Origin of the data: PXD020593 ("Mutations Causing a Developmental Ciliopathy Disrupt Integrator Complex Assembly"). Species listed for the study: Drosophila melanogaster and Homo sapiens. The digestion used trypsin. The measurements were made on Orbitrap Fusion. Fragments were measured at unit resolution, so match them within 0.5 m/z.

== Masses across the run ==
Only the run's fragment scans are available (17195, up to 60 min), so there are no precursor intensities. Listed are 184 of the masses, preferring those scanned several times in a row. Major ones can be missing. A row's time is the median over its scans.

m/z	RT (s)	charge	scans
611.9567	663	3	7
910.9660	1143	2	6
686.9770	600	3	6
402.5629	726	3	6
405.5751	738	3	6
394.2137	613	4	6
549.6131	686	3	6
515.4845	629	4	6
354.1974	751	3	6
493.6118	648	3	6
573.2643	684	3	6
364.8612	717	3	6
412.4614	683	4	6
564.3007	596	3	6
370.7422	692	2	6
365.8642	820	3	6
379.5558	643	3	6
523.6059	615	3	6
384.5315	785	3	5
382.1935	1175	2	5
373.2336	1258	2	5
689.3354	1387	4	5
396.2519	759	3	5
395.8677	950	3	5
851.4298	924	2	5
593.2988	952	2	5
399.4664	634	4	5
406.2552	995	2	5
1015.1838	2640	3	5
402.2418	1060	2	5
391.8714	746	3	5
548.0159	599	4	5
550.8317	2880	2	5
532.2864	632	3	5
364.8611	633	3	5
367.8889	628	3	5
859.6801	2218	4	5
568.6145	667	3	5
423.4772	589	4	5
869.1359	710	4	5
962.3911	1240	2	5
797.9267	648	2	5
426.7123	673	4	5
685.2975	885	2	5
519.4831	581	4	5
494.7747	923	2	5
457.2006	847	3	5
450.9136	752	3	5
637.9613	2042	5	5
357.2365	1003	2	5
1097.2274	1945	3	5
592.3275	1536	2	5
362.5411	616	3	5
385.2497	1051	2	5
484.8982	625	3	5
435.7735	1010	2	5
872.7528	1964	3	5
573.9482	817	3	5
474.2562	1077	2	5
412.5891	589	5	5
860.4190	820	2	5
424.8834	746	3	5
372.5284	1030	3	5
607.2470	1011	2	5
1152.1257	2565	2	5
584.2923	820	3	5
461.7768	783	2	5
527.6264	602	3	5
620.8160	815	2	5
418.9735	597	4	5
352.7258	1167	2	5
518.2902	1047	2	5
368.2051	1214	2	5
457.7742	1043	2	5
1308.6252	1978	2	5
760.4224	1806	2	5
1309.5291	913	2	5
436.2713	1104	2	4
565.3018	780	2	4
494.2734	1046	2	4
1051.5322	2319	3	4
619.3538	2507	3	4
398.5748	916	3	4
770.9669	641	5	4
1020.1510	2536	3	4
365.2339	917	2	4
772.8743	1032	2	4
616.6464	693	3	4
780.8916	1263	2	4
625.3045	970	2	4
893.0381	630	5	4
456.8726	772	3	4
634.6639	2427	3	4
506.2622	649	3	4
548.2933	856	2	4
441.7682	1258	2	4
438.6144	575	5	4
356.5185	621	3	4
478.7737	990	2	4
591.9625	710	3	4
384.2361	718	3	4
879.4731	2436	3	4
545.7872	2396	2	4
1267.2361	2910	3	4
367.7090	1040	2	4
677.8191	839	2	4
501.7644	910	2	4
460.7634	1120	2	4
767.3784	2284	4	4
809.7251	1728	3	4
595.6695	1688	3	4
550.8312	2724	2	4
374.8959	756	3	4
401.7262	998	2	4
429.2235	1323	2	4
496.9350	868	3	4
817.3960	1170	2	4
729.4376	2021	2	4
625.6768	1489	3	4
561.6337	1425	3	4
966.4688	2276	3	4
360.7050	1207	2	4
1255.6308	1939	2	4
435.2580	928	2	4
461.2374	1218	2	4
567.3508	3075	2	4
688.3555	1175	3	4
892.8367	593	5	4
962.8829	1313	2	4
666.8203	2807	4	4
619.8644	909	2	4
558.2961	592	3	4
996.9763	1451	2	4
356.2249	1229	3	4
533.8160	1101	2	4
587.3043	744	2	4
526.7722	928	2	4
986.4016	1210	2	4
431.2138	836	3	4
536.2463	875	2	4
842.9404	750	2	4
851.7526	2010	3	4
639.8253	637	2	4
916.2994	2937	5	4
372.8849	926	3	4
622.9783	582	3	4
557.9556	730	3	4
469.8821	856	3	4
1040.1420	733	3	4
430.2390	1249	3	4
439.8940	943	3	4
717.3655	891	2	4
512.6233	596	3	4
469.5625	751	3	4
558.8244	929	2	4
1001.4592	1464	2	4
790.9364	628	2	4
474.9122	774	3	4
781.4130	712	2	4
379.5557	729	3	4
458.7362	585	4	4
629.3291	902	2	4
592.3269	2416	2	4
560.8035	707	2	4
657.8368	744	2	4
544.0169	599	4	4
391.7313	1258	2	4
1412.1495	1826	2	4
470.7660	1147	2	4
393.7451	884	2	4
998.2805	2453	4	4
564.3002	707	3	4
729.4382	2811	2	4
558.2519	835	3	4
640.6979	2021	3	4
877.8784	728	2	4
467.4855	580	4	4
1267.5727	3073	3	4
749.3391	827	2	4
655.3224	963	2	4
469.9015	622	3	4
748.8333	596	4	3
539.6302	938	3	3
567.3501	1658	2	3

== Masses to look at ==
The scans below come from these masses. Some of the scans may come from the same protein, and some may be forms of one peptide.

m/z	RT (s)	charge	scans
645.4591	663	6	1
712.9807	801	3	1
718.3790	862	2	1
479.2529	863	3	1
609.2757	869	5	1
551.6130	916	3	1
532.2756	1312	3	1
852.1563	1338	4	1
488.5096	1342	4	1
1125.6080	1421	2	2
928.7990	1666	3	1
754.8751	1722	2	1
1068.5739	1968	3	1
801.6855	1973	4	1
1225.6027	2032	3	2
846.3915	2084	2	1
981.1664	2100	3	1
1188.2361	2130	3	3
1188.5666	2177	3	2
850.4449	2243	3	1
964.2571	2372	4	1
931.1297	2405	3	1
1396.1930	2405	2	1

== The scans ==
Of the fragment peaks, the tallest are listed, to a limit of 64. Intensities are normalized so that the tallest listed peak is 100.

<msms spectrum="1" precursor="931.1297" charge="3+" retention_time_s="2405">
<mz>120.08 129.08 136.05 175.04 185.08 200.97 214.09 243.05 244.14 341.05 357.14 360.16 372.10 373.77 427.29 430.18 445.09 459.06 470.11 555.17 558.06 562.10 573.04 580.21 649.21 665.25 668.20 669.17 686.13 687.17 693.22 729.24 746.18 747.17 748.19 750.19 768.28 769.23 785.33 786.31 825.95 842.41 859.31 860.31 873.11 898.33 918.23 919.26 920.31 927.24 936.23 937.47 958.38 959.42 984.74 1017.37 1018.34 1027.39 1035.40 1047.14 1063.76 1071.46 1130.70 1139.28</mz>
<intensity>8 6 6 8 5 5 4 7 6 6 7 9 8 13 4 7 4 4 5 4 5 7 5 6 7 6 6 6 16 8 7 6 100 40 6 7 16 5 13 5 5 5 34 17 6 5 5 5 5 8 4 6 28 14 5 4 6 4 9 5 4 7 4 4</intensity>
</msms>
What each peak is: y7 at 746.18 | y7 iso1 at 747.17 | y8 at 859.31 | y9 at 958.38 | y8 iso1 at 860.31 | b7-NH3 at 768.28 | b6 at 686.13 | y9 iso1 at 959.42 | y7++ at 373.77 | b7 at 785.33 | y3 at 360.16 | b9 at 1035.40 | b3 at 372.10 | b6 iso1 at 687.17 | y1 at 175.04 | y6 at 649.21 | y8++ at 430.18 | y10 at 1071.46 | y5 at 562.10 | b2 at 243.05 | immonium Y at 136.05 | y7-NH3 at 729.24 | b6-NH3 at 669.17 | b9-NH3 at 1018.34 | b6-H2O at 668.20 | b7-NH3 iso1 at 769.23 | b7 iso1 at 786.31 | b9-H2O at 1017.37 | b5-H2O at 555.17 | b4 at 459.06
Interpretation: NQESNLVSYLTDLDQLVIPSSDANR - 0.99

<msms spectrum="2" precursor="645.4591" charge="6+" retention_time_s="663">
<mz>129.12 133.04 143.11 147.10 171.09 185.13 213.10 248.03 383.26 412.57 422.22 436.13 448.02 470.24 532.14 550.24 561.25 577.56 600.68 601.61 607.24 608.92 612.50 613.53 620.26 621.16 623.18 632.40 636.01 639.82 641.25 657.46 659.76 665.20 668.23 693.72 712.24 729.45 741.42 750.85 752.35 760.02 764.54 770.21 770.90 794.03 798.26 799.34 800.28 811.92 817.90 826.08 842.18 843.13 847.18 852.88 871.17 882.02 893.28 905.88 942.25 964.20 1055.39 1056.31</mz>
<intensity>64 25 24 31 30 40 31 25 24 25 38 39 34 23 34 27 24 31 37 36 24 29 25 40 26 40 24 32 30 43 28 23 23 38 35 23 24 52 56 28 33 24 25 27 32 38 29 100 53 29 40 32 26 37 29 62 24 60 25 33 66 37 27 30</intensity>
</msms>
What each peak is: y22+++ at 799.34 | b9 at 942.25 | y23+++ at 852.88 | y20+++ at 741.42 | b21+++ at 729.45 | b12++ at 613.53 | b8++ at 436.13 | y9 at 964.20 | y1 at 147.10 | b11++ at 577.56 | b10 at 1055.39 | y8 at 893.28 | y19+++ at 712.24 | y3 at 383.26 | b8 at 871.17 | y4 at 470.24
Interpretation: ESFHANNAALVASC[Carbamidomethyl]SSSSNNHSHEEHVATNHASHVK - 0.99

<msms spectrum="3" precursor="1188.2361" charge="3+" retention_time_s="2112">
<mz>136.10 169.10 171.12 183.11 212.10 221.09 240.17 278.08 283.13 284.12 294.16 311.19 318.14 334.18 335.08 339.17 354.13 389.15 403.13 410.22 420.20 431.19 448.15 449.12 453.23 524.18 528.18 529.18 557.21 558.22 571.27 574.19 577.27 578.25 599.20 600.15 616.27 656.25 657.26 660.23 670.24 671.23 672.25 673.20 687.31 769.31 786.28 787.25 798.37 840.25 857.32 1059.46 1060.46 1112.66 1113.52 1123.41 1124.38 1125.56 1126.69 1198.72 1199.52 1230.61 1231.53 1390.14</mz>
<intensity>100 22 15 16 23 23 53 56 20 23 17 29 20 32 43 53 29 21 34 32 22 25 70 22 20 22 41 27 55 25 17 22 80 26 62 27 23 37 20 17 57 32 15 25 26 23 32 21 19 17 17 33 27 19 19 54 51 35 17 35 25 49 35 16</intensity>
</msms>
What each peak is: immonium Y at 136.10 | y4 at 577.27 | b4 at 448.15 | b6-NH3 at 599.20 | b7-NH3 at 670.24 | y9 at 1123.41 | y21++ at 1230.61 | b5-NH3 at 528.18 | b8 at 786.28 | b7-NH3 iso1 at 671.23 | b3 at 334.18 | b6-NH3 iso1 at 600.15 | b7 at 687.31 | y4 iso1 at 578.25 | b4-NH3 at 431.19 | b8-NH3 at 769.31 | b6 at 616.27 | b4 iso1 at 449.12 | b8 iso1 at 787.25 | b9 at 857.32 | y2 at 294.16 | b2 at 171.12
Interpretation: IGYNPAAVAFVPISGWHGDNMLEPSTNM[Oxidation]PWFK - 0.85 or another sequence or form - 0.15

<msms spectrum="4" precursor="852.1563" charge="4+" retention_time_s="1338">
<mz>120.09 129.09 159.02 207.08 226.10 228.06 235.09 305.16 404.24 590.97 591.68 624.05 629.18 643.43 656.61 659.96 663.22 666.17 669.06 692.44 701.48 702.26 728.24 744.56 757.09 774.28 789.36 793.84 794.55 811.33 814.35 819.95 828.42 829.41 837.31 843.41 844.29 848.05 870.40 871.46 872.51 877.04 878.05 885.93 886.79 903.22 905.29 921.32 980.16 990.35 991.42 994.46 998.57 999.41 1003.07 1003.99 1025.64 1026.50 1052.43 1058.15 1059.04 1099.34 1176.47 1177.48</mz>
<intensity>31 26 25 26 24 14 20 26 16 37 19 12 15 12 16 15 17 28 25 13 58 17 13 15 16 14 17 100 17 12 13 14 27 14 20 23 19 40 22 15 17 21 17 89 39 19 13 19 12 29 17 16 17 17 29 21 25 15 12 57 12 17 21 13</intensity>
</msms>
What each peak is: b18+++ or y12++ at 701.48 | y27+++ at 1058.15 | immonium F at 120.09 | y9 at 990.35 | b17++ at 1003.07 | y1-H2O at 129.09 | a2 at 207.08 | y3 at 305.16 | b17+++ or b11++ at 669.06 | immonium W at 159.02 | b15++ at 877.04 | y10 at 1176.47 | b2 at 235.09 | y8 at 903.22 | y19++ at 1099.34 | y9 iso1 at 991.42 | y4 at 404.24 | y7 at 774.28 | b14++ at 819.95 | y10 iso1 at 1177.48 | b7 at 814.35
Interpretation: FSPPKQETFFKDDANHDPQWSEEQIVSAK - 0.99

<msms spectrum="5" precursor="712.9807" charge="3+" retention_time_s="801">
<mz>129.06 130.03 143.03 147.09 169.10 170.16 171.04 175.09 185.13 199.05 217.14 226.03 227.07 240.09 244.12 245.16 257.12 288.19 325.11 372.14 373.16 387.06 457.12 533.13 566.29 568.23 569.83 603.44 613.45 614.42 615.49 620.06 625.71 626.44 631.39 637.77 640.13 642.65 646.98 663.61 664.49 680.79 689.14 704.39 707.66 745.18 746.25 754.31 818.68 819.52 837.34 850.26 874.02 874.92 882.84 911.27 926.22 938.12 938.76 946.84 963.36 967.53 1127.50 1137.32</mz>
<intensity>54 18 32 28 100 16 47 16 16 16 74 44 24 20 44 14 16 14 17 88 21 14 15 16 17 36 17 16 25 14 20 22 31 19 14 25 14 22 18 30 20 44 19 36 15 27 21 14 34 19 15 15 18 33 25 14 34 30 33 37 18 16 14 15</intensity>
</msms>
What each peak is: y3 at 372.14 | a2 at 217.14 | y1-H2O at 129.06 | y16++ at 946.84 | y14++ or b14++ at 818.68 | y1 at 147.09 | y13++ at 745.18 | y11++ or b11++ at 637.77 | y15++ at 882.84 | y2-H2O at 257.12 | y10 at 1137.32 | b5-NH3 at 631.39
Interpretation: LMQQFSQHGGC[Carbamidomethyl]C[Carbamidomethyl]TTEPQK - 0.90

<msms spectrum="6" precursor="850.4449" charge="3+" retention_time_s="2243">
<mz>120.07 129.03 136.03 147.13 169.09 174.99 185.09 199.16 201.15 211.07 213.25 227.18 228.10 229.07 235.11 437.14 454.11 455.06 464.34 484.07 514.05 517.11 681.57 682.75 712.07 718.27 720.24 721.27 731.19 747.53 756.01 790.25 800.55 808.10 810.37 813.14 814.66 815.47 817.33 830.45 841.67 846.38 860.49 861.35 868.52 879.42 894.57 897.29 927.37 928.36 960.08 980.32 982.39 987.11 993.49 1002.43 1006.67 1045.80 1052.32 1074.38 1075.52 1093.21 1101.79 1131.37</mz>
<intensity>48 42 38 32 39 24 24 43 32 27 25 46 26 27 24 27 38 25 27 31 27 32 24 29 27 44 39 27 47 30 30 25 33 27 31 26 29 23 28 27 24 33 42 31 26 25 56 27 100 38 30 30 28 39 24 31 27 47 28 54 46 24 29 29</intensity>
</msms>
What each peak is: y8 at 927.37 | y9 at 1074.38 | immonium F at 120.07 | y6 at 731.19 | y9 iso1 at 1075.52 | b15++ at 860.49 | y8 iso1 at 928.36 | y4-NH3 at 514.05 | y8++ at 464.34 | y7 at 830.45 | y1 at 174.99 | b12++ at 681.57 | a2 at 185.09
Interpretation: LVQTNSAC[Carbamidomethyl]LNNFLFPVLSDIQR - 0.90

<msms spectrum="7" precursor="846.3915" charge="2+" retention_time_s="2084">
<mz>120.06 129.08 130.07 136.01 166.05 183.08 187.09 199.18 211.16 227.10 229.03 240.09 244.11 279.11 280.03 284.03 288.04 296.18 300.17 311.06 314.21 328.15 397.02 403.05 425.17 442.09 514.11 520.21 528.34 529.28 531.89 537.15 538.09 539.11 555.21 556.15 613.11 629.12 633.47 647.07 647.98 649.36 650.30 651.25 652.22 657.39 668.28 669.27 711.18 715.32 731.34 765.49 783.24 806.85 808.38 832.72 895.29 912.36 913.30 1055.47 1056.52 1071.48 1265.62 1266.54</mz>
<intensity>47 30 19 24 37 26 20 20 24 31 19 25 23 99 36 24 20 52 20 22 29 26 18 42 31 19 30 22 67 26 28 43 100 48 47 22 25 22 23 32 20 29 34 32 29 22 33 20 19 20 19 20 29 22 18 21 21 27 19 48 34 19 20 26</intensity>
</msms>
What each peak is: y2 at 279.11 | immonium F at 120.06 | b5 at 555.21 | b5-H2O at 537.15 | y1 at 166.05 | b6-H2O at 650.30 | b6 at 668.28 | b4-NH3 at 425.17 | b7 at 783.24 | b8 at 912.36 | b3 at 328.15 | b2-NH3 at 240.09 | b5 iso1 at 556.15 | b3-NH3 at 311.06 | b8-NH3 at 895.29 | a3 at 300.17 | b4 at 442.09 | b8 iso1 at 913.30 | a2 at 229.03
Interpretation: QQANILDEGDDDVLF - 0.99

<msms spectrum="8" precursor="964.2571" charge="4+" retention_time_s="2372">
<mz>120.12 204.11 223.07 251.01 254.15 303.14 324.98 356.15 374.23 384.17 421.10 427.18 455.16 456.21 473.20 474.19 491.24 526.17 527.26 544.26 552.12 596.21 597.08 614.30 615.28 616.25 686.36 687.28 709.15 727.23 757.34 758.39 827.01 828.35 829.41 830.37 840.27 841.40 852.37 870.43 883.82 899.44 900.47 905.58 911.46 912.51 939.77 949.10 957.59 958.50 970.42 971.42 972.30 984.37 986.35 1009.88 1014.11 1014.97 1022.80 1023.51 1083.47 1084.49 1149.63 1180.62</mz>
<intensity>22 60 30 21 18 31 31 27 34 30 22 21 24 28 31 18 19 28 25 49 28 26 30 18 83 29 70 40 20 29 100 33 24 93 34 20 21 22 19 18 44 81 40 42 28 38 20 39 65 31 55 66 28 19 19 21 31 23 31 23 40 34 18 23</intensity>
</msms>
What each peak is: y9 at 757.34 | y10 at 828.35 | y7 at 615.28 | y11 at 899.44 | y8 at 686.36 | y22++ at 971.42 | b17++ at 957.59 | y2 at 204.11 | y12 at 970.42 | y6 at 544.26 | b16++ at 883.82 | y21++ at 905.58 | y11 iso1 at 900.47 | y8 iso1 at 687.28 | y13 at 1083.47 | y13 iso1 at 1084.49 | y10 iso1 at 829.41 | y4 at 374.23 | y9 iso1 at 758.39 | y3 at 303.14 | y5 at 473.20 | a2 at 223.07 | y7 iso1 at 616.25 | y5-NH3 at 456.21 | y6-H2O at 526.17 | b5-H2O at 552.12 | y4-H2O at 356.15 | y5-H2O at 455.16 | b15++ at 827.01 | immonium F at 120.12 | b4-H2O at 421.10 | b2 at 251.01 | b9-H2O at 984.37 | b21-H2O++ at 1149.63
Interpretation: SYTSMPVVHPININVNFMPSSPSASLLAAAAAAAVAVGK - 0.90

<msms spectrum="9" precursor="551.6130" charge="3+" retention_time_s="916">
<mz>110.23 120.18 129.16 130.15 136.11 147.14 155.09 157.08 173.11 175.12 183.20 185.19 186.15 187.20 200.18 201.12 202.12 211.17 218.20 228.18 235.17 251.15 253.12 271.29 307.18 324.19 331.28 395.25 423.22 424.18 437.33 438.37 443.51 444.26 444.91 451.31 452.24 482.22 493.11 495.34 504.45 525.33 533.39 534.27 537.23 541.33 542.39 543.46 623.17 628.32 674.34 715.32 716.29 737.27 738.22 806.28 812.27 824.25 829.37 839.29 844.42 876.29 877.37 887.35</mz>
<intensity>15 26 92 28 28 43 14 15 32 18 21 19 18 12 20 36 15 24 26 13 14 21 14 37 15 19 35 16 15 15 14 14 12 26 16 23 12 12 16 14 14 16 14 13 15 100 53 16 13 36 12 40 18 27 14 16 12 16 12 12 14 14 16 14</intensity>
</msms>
What each peak is: y5 at 541.33 | y1-H2O at 129.16 | y1 at 147.14 | y7 at 715.32 | y5++ at 271.29 | b2 at 201.12 | y6 at 628.32 | y3 at 331.28 | a2 at 173.11 | b7 at 737.27 | y4 at 444.26 | y2 at 218.20 | b4 at 451.31 | y2-H2O at 200.18 | y7 iso1 at 716.29 | b8 at 824.25 | a4 at 423.22 | b7 iso1 at 738.22
Interpretation: AELHN[Deamidated]GNSNSSPLLAK - 0.75 or AELHNGN[Deamidated]SNSSPLLAK - 0.10 or another sequence or form - 0.15
The fragments leave the site open.

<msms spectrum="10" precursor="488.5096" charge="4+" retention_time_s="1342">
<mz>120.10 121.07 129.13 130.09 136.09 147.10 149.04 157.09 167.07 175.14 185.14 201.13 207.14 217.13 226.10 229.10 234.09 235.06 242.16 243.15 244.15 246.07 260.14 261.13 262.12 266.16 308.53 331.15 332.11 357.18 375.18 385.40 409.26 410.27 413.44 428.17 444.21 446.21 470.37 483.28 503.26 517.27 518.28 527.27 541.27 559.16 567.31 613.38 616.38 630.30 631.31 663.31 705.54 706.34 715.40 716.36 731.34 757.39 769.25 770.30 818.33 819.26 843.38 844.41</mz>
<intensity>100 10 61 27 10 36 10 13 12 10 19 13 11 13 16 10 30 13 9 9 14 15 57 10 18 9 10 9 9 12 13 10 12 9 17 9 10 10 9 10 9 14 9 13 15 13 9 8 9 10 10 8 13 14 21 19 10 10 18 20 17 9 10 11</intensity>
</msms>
What each peak is: immonium F at 120.10 | y1-H2O at 129.13 | y2 at 260.14 | y1 at 147.10 | y7 at 818.33 | b5 at 541.27 | a2 at 201.13 | y3 at 375.18 | b3 at 357.18 | b2 at 229.10 | y6 at 731.34 | y8++ at 483.28 | y4 at 503.26 | y2-NH3 at 243.15 | y7 iso1 at 819.26 | y5 at 616.38 | y2-H2O at 242.16 | b10++ at 567.31
Interpretation: LDKPSPSFNFSDIKDIK - 0.99

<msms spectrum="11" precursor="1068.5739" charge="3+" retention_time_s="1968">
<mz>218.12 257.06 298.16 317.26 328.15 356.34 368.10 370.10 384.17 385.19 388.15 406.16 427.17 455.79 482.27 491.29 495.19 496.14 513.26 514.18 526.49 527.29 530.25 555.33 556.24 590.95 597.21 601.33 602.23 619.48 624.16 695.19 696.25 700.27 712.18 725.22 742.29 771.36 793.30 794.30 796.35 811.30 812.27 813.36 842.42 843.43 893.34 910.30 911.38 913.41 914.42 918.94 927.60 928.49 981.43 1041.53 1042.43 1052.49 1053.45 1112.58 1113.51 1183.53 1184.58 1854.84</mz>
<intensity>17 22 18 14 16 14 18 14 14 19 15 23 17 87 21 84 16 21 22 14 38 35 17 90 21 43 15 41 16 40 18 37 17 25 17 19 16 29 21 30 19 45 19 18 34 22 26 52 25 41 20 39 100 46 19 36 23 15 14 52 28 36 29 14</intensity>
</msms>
What each peak is: y21++ at 927.60 | b11++ at 555.33 | b8++ at 455.79 | b9++ at 491.29 | y13 at 1112.58 | b8 at 910.30 | b7 at 811.30 | b12++ at 590.95 | y11 at 913.41 | y7 at 601.33 | b6-NH3 at 695.19 | y14 at 1183.53 | y12 at 1041.53 | y10 at 842.42 | b7-NH3 at 794.30 | y9 at 771.36 | y14 iso1 at 1184.58 | y13 iso1 at 1113.51 | b8-NH3 at 893.34 | b8 iso1 at 911.38 | y8 at 700.27 | b7++ at 406.16 | y12 iso1 at 1042.43 | y10 iso1 at 843.43 | y6-NH3 or b4 at 513.26 | b2 at 257.06 | b4-NH3 at 496.14 | b7-H2O at 793.30 | y11 iso1 at 914.42 | b9 at 981.43 | b3 at 385.19 | b7 iso1 at 812.27 | b5-NH3 at 624.16 | b3-NH3 at 368.10 | y2 at 218.12 | y6 at 530.25 | b6 at 712.18 | b6-NH3 iso1 at 696.25 | y7 iso1 at 602.23 | b4-H2O at 495.19 | y4 at 388.15 | b10 at 1052.49 | y4-H2O at 370.10 | y3 at 317.26
Interpretation: QQQQQAVVAAGAGLPLSTNSAAAQAAAVAAAAVAK - 0.99

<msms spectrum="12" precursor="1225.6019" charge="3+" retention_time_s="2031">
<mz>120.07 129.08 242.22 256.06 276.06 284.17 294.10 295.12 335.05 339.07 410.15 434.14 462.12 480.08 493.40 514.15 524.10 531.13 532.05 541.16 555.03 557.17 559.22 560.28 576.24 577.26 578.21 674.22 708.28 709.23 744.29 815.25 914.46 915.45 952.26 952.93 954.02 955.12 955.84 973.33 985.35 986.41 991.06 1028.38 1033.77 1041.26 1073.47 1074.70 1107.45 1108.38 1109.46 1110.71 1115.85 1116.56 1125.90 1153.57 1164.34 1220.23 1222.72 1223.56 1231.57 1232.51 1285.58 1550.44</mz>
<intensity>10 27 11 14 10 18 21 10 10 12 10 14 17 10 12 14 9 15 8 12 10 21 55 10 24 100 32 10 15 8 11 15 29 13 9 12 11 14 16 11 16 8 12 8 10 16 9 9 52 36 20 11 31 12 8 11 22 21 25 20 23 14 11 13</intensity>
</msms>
What each peak is: y4 at 577.26 | y4-H2O or b5-NH3 at 559.22 | y9 at 1107.45 | y9 iso1 at 1108.38 | y4 iso1 at 578.21 | b9 at 914.46 | y1-H2O at 129.08 | y21++ at 1222.72 | b5 at 576.24 | b12 at 1231.57 | y2 at 294.10 | b23++ at 1220.23 | b20++ at 1041.26 | b10 at 985.35 | y5 at 708.28 | b8 or y21+++ at 815.25 | b12 iso1 at 1232.51 | b18++ at 955.12 | y28++ at 1550.44 | b9 iso1 at 915.45 | b10++ at 493.40 | b7 at 744.29 | b2 at 242.22 | b29+++ or y28+++ at 1033.77 | immonium F at 120.07 | y3 at 480.08 | y2-H2O at 276.06 | y16++ at 952.26 | b10 iso1 at 986.41 | y5 iso1 at 709.23
Interpretation: KIGYNPAAVAFVPISGWHGDNMLEPSTNMPWFK - 0.99

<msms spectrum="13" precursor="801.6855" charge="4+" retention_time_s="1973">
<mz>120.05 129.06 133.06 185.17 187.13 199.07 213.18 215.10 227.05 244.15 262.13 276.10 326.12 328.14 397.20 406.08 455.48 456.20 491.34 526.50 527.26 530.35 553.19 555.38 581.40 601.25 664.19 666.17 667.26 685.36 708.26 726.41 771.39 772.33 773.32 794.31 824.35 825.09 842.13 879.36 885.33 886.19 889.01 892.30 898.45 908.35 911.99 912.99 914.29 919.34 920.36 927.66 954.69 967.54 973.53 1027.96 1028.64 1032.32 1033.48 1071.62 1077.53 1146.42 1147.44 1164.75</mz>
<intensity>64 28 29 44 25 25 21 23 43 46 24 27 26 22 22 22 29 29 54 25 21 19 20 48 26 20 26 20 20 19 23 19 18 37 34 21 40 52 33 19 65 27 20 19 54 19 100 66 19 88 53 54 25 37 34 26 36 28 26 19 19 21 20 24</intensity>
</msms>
Same neutral mass as scan 11, at another charge and at about the same time. The peaks in common include that scan's y6, y7, y9 and y21++.
What each peak is: y21++ at 927.66 | b17++ or y10-H2O at 824.35 | y1-H2O or b2++ at 129.06 | b7-NH3 at 794.31 | b24++ at 1146.42 | y7 at 601.25 | y6 at 530.35 | y20++ at 879.36 | y9 at 771.39
Interpretation: QQQQQAVVAAGAGLPLSTNSAAAQAAAVAAAAVAK - 0.60 or another sequence or form - 0.40

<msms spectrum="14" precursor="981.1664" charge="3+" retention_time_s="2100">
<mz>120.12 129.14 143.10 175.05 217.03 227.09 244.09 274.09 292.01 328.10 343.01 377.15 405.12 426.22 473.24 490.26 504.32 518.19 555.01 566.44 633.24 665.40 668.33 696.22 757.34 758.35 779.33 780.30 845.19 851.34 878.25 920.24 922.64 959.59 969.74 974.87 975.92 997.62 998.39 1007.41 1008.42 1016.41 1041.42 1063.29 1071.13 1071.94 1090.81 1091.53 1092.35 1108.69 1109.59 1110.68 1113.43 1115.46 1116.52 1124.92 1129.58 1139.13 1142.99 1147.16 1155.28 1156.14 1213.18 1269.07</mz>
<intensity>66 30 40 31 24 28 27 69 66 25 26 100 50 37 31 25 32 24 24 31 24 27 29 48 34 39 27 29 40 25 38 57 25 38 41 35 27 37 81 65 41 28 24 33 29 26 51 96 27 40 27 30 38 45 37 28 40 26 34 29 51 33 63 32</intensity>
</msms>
What each peak is: y17++ at 998.39 | immonium F at 120.12 | b3 at 292.01 | y8 at 1007.41 | y15++ at 920.24 | y19++ at 1090.81 | y20++ at 1155.28 | b4 at 405.12 | y5 at 696.22 | y8 iso1 at 1008.42 | y16++ at 969.74 | y12++ at 757.34 | y8++ at 504.32 | y22++ at 1269.07 | y1 at 175.05 | b19++ at 1016.41 | b15-H2O++ at 779.33 | b13++ at 665.40 | a5 at 490.26 | b6 at 633.24 | b2-H2O at 217.03 | b5 at 518.19 | y9++ at 555.01
Interpretation: FSGILDQGEGVLIVFEETPVDKTYER - 0.99

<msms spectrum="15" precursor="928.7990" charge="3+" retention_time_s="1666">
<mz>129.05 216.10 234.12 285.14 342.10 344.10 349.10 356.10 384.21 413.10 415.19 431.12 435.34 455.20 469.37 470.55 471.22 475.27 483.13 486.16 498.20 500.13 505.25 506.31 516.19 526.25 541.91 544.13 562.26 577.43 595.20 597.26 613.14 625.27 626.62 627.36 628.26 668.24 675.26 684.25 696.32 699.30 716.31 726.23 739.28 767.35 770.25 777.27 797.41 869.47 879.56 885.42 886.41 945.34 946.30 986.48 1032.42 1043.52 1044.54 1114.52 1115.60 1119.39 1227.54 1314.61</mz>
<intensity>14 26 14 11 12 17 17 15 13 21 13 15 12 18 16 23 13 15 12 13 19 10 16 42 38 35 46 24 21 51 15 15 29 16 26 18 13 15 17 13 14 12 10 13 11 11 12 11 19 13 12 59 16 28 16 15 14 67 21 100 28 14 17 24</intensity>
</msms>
What each peak is: y26++ at 1114.52 | y24++ at 1043.52 | b14++ at 577.43 | b13++ at 541.91 | b12++ at 506.31 | y10 at 945.34 | b2 or y2-H2O at 216.10 | y3 at 349.10 | b3 at 344.10 | y5 at 505.25 | y10 iso1 at 946.30 | y4-NH3 at 431.12 | y11 at 1032.42 | y12 at 1119.39 | y1-H2O at 129.05 | y2 at 234.12 | b4 at 415.19 | b5 at 486.16 | b10 at 869.47 | b9 at 770.25 | b8 at 699.30 | y8 at 777.27 | y17++ at 767.35
Interpretation: SQQAAAAAAVAAAAVAVAN[Deamidated]GSSPASNAGVDSK - 0.80 or another sequence or form - 0.20

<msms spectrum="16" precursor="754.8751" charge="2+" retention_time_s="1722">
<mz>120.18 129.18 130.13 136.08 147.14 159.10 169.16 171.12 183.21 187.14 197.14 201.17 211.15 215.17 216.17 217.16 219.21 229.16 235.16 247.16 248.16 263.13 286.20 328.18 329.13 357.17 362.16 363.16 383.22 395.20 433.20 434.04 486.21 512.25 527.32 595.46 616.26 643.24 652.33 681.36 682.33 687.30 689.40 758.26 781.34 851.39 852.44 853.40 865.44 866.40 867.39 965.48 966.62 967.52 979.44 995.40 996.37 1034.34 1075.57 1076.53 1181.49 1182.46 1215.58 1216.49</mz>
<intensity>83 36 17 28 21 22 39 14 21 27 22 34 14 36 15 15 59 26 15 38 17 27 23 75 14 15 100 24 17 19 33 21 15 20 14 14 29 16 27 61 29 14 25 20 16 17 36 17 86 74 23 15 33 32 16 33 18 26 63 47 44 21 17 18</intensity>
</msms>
What each peak is: immonium F at 120.18 | b3 at 328.18 | y8 at 866.40 | y10 at 1181.49 | a2 at 201.17 | y9 at 995.40 | y6 at 652.33 | b2 at 229.16 | y12++ at 689.40 | y8 iso1 at 867.39 | immonium W at 159.10 | y10 iso1 at 1182.46 | y1 at 147.14 | y3 at 395.20 | y9 iso1 at 996.37 | b5 at 643.24 | a4 at 486.21
Interpretation: MPVWEITGAEFTK - 0.99

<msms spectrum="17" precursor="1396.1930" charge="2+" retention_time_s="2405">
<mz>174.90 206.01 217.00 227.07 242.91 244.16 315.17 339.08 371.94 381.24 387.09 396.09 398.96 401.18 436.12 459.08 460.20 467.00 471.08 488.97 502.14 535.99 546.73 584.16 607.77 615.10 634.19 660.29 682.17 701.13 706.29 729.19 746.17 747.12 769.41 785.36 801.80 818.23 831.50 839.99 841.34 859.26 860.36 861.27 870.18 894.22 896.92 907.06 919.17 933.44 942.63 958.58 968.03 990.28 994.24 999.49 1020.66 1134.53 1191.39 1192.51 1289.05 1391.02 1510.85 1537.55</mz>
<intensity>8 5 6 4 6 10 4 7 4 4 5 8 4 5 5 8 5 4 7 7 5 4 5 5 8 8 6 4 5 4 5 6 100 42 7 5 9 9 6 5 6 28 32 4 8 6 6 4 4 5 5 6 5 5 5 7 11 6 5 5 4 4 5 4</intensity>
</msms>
Same neutral mass as scan 1, at another charge and at about the same time. Recurring here: that scan's b2, b3, b4, b7, y1, y7 and y8.
What each peak is: y7 at 746.17 | y7 iso1 at 747.12 | y8 at 859.26 | y1 at 174.90 | y16-H2O++ or y16-NH3++ at 870.18 | b4 at 459.08 | y7-NH3 at 729.19 | b2 at 242.91 | y8-H2O at 841.34 | b7 at 785.36 | b3 at 371.94
Interpretation: NQESNLVSYLTDLDQLVIPSSDANR - 0.90

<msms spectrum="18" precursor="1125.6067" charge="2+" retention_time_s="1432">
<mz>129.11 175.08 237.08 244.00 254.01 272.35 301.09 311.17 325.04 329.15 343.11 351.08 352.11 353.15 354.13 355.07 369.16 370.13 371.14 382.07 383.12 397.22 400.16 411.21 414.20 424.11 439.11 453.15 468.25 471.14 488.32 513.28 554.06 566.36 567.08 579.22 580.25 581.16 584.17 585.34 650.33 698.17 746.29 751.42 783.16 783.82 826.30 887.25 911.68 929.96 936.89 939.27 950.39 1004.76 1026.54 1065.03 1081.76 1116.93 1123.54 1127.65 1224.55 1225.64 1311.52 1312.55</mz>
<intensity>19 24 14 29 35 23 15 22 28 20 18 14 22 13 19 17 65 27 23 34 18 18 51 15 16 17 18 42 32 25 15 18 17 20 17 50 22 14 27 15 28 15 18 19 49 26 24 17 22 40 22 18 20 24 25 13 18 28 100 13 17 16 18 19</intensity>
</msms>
What each peak is: y11 at 1123.54 | y3 at 369.16 | y5 at 579.22 | b3-H2O or y2-H2O at 254.01 | y6 at 650.33 | b7 at 584.17 | y10 or b12 at 1026.54 | y1 at 175.08 | b10 at 826.30 | b4 at 371.14 | y5 iso1 at 580.25 | y3-NH3 at 352.11 | b7-H2O at 566.36 | y7 at 751.42 | y13 or b15 at 1311.52 | b6 at 513.28 | a4 at 343.11 | y12 or b14 at 1224.55 | b5-H2O at 424.11 | a5 at 414.20 | y3-H2O at 351.08 | b13 at 1127.65
Interpretation: LSAVAAAGGQLSTPSSTTAPLPPR - 0.99

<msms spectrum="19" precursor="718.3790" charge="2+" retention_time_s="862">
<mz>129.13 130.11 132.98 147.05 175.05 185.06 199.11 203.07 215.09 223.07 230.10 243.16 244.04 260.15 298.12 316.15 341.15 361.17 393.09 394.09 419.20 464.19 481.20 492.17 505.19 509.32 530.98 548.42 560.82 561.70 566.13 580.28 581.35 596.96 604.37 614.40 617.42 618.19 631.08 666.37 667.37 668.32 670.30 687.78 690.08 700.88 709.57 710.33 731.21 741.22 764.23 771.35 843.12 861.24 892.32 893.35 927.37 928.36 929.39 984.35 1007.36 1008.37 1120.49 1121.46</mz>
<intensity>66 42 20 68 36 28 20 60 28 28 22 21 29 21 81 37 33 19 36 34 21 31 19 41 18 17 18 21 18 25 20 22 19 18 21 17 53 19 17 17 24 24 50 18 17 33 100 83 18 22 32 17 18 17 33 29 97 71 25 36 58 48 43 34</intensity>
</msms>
What each peak is: parent-H2O++ at 709.57 | b3-H2O at 298.12 | y1 at 147.05 | y1-H2O at 129.13 | b2 at 203.07 | y8 at 1007.36 | y10++ at 617.42 | y8 iso1 at 1008.37 | y9 at 1120.49 | b3 at 316.15 | a2 at 175.05 | y9 iso1 at 1121.46 | y7 at 892.32 | y6 at 764.23 | b2-H2O at 185.06 | y5 at 604.37 | y2 at 260.15 | y2-NH3 at 243.16 | y3 at 361.17 | y9++ at 560.82
Interpretation: TTILDKC[Carbamidomethyl]NETIK - 0.99

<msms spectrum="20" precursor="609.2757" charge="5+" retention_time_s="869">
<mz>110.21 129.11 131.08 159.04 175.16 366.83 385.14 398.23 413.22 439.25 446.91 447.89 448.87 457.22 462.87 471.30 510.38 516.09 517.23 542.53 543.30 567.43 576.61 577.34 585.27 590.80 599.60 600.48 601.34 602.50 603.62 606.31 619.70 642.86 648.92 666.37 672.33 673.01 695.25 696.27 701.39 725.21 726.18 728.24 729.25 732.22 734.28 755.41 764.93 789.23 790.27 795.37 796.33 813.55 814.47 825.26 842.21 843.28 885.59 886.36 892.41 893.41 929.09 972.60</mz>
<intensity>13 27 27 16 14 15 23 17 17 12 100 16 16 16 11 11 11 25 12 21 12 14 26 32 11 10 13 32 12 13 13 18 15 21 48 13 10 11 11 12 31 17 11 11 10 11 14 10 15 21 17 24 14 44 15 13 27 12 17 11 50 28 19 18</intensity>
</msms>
What each peak is: y7++ at 446.91 | y7 at 892.41 | y17+++ at 648.92 | y13++ at 813.55 | y19+++ at 701.39 | y7 iso1 at 893.41 | b7 at 842.21 | b4 at 516.09 | y6 at 795.37 | b3 at 385.14 | y16++ at 929.09 | y17++ at 972.60 | y15++ at 885.59 | y12++ at 764.93 | y6 iso1 at 796.33 | y1 at 175.16 | b7 iso1 at 843.28 | b4 iso1 at 517.23 | b8++ at 471.30 | b6 at 728.24 | y4 at 585.27
Interpretation: SC[Carbamidomethyl]HMPDNVSASSGSPHQAYHPPLC[Carbamidomethyl]HLR - 0.99

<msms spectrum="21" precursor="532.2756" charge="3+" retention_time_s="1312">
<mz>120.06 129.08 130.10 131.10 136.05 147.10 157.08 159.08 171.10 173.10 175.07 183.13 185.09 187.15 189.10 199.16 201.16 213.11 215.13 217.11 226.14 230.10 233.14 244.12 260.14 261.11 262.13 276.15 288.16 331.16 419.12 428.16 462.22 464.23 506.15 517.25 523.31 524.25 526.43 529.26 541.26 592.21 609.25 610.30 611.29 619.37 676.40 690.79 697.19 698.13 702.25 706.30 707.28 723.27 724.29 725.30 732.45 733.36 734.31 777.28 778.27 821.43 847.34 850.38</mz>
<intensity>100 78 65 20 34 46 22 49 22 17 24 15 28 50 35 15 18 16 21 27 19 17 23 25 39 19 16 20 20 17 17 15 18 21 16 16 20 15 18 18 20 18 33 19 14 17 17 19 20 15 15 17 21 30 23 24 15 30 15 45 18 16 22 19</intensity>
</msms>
Compared with scan 10, this peptide measures about 356.20 Da lighter. The peaks in common include that scan's b5, y1 and y2. Shifted by that mass: that scan's y7 to 462.22 (y4 here).
What each peak is: immonium F at 120.06 | y1-H2O at 129.08 | y1 at 147.10 | y2 at 260.14 | y5 at 609.25 | y6 at 723.27 | b7 at 725.30 | b7-H2O at 707.28 | b5 at 541.26 | y4 at 462.22 | parent-H2O+++ at 526.43 | y5-NH3 at 592.21 | y6-NH3 at 706.30
Interpretation: LDKPSPSFNFSDIK - 0.99

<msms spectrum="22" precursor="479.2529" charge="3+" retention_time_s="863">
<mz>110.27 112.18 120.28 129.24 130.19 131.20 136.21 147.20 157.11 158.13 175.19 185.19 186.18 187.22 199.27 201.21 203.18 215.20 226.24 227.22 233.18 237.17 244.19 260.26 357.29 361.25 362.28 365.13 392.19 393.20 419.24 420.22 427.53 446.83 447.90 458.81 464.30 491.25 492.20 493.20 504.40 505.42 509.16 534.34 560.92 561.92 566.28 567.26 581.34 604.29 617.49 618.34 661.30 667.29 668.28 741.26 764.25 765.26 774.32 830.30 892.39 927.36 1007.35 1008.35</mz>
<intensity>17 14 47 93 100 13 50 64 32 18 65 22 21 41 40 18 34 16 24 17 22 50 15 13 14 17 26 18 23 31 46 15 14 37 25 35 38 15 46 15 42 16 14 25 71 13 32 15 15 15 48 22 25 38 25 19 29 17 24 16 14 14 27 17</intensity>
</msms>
Same neutral mass as scan 19, in a different charge state and at about the same time. Recurring here: scan 19's y2, y3, y5, y6, y7, y8, y9++ and y10++.
What each peak is: y9++ at 560.92 | a2 at 175.19 | y1 at 147.20 | y10++ at 617.49 | y8++ at 504.40 | y7++ at 446.83 | b2 at 203.18 | y6 at 764.25 | y8 at 1007.35 | y6 iso1 at 765.26 | y3 at 361.25 | y8 iso1 at 1008.35 | y5 at 604.29 | y7 at 892.39 | y2 at 260.26
Interpretation: TTILDKC[Carbamidomethyl]NETIK - 0.99

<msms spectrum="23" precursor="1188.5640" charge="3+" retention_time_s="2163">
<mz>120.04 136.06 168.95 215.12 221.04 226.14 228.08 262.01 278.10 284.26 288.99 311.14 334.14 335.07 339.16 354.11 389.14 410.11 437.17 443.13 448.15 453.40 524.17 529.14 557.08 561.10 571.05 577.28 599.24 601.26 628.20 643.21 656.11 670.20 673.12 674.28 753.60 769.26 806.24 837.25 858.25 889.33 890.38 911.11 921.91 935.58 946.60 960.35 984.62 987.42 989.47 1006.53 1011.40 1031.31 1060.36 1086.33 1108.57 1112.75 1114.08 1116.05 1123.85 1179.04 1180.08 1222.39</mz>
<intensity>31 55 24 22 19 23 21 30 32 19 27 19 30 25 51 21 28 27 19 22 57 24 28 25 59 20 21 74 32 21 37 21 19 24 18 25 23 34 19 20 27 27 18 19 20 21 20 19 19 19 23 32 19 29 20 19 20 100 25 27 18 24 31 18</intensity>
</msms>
What each peak is: y4 at 577.28 | b4 at 448.15 | immonium Y at 136.06 | b6-NH3 at 599.24 | immonium F at 120.04 | b3 at 334.14 | b7-NH3 at 670.20 | y9 at 1108.57 | y8 at 1011.40 | b10-NH3 at 987.42 | y6-NH3 or y13++ at 806.24
Interpretation: IGYNPAAVAFVPISGWHGDNM[Oxidation]LEPSTN[Deamidated]MPWFK - 0.25 or another sequence or form - 0.75

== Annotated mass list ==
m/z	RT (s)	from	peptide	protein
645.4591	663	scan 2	ESFHANNAALVASC[Carbamidomethyl]SSSSNNHSHEEHVATNHASHVK	GckIII
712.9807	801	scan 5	LMQQFSQHGGC[Carbamidomethyl]C[Carbamidomethyl]TTEPQK	DNAlig3
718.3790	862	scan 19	TTILDKC[Carbamidomethyl]NETIK	Hsc70-4
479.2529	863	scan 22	TTILDKC[Carbamidomethyl]NETIK	Hsc70-4
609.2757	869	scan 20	SC[Carbamidomethyl]HMPDNVSASSGSPHQAYHPPLC[Carbamidomethyl]HLR	cwo
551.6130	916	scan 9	AELHN[Deamidated]GNSNSSPLLAK (uncertain)	cwo, if the peptide is right
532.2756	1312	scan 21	LDKPSPSFNFSDIK	cwo
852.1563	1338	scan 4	FSPPKQETFFKDDANHDPQWSEEQIVSAK	Paics
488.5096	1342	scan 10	LDKPSPSFNFSDIKDIK	cwo
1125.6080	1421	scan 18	LSAVAAAGGQLSTPSSTTAPLPPR	cwo
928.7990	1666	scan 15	SQQAAAAAAVAAAAVAVAN[Deamidated]GSSPASNAGVDSK (uncertain)	cwo, if the peptide is right
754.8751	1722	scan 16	MPVWEITGAEFTK	DNAlig3
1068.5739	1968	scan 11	QQQQQAVVAAGAGLPLSTNSAAAQAAAVAAAAVAK	cwo
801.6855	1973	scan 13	QQQQQAVVAAGAGLPLSTNSAAAQAAAVAAAAVAK (uncertain)	cwo, if the peptide is right
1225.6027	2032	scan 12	KIGYNPAAVAFVPISGWHGDNMLEPSTNMPWFK	eEF1alpha1
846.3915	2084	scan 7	QQANILDEGDDDVLF	Vha36-1
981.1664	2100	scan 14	FSGILDQGEGVLIVFEETPVDKTYER	Rpn6
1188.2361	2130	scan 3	IGYNPAAVAFVPISGWHGDNMLEPSTNM[Oxidation]PWFK	eEF1alpha1
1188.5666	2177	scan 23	IGYNPAAVAFVPISGWHGDNM[Oxidation]LEPSTN[Deamidated]MPWFK (only a guess)	eEF1alpha1, if the peptide is right
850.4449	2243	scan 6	LVQTNSAC[Carbamidomethyl]LNNFLFPVLSDIQR	GckIII
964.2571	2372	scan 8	SYTSMPVVHPININVNFMPSSPSASLLAAAAAAAVAVGK	cwo
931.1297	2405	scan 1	NQESNLVSYLTDLDQLVIPSSDANR	Ibf2
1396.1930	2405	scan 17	NQESNLVSYLTDLDQLVIPSSDANR	Ibf2

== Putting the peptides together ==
- Scans 2 and 6: 2 peptides of non-specific serine/threonine protein kinase (GckIII, Q8IGS1). These scans cover residues 504-539 and 547-568 of its 642 residues.
- Scans 3 and 12: 2 peptides of Elongation factor 1-alpha 1 (eEF1alpha1, P08736). These scans cover residues 180-212 of its 463 residues. Scan 23 may belong here too.
- Scans 5 and 16: 2 peptides of DNA ligase (DNAlig3, Q9VG84). These scans cover residues 553-565 and 735-752 of its 806 residues.
- Scans 8, 10, 11, 18, 20 and 21: 6 peptides of Transcription factor cwo (cwo, Q9VGZ5). These scans cover residues 177-203, 518-534, 551-574 and 614-687 of its 698 residues. Scans 9, 13 and 15 may belong here too.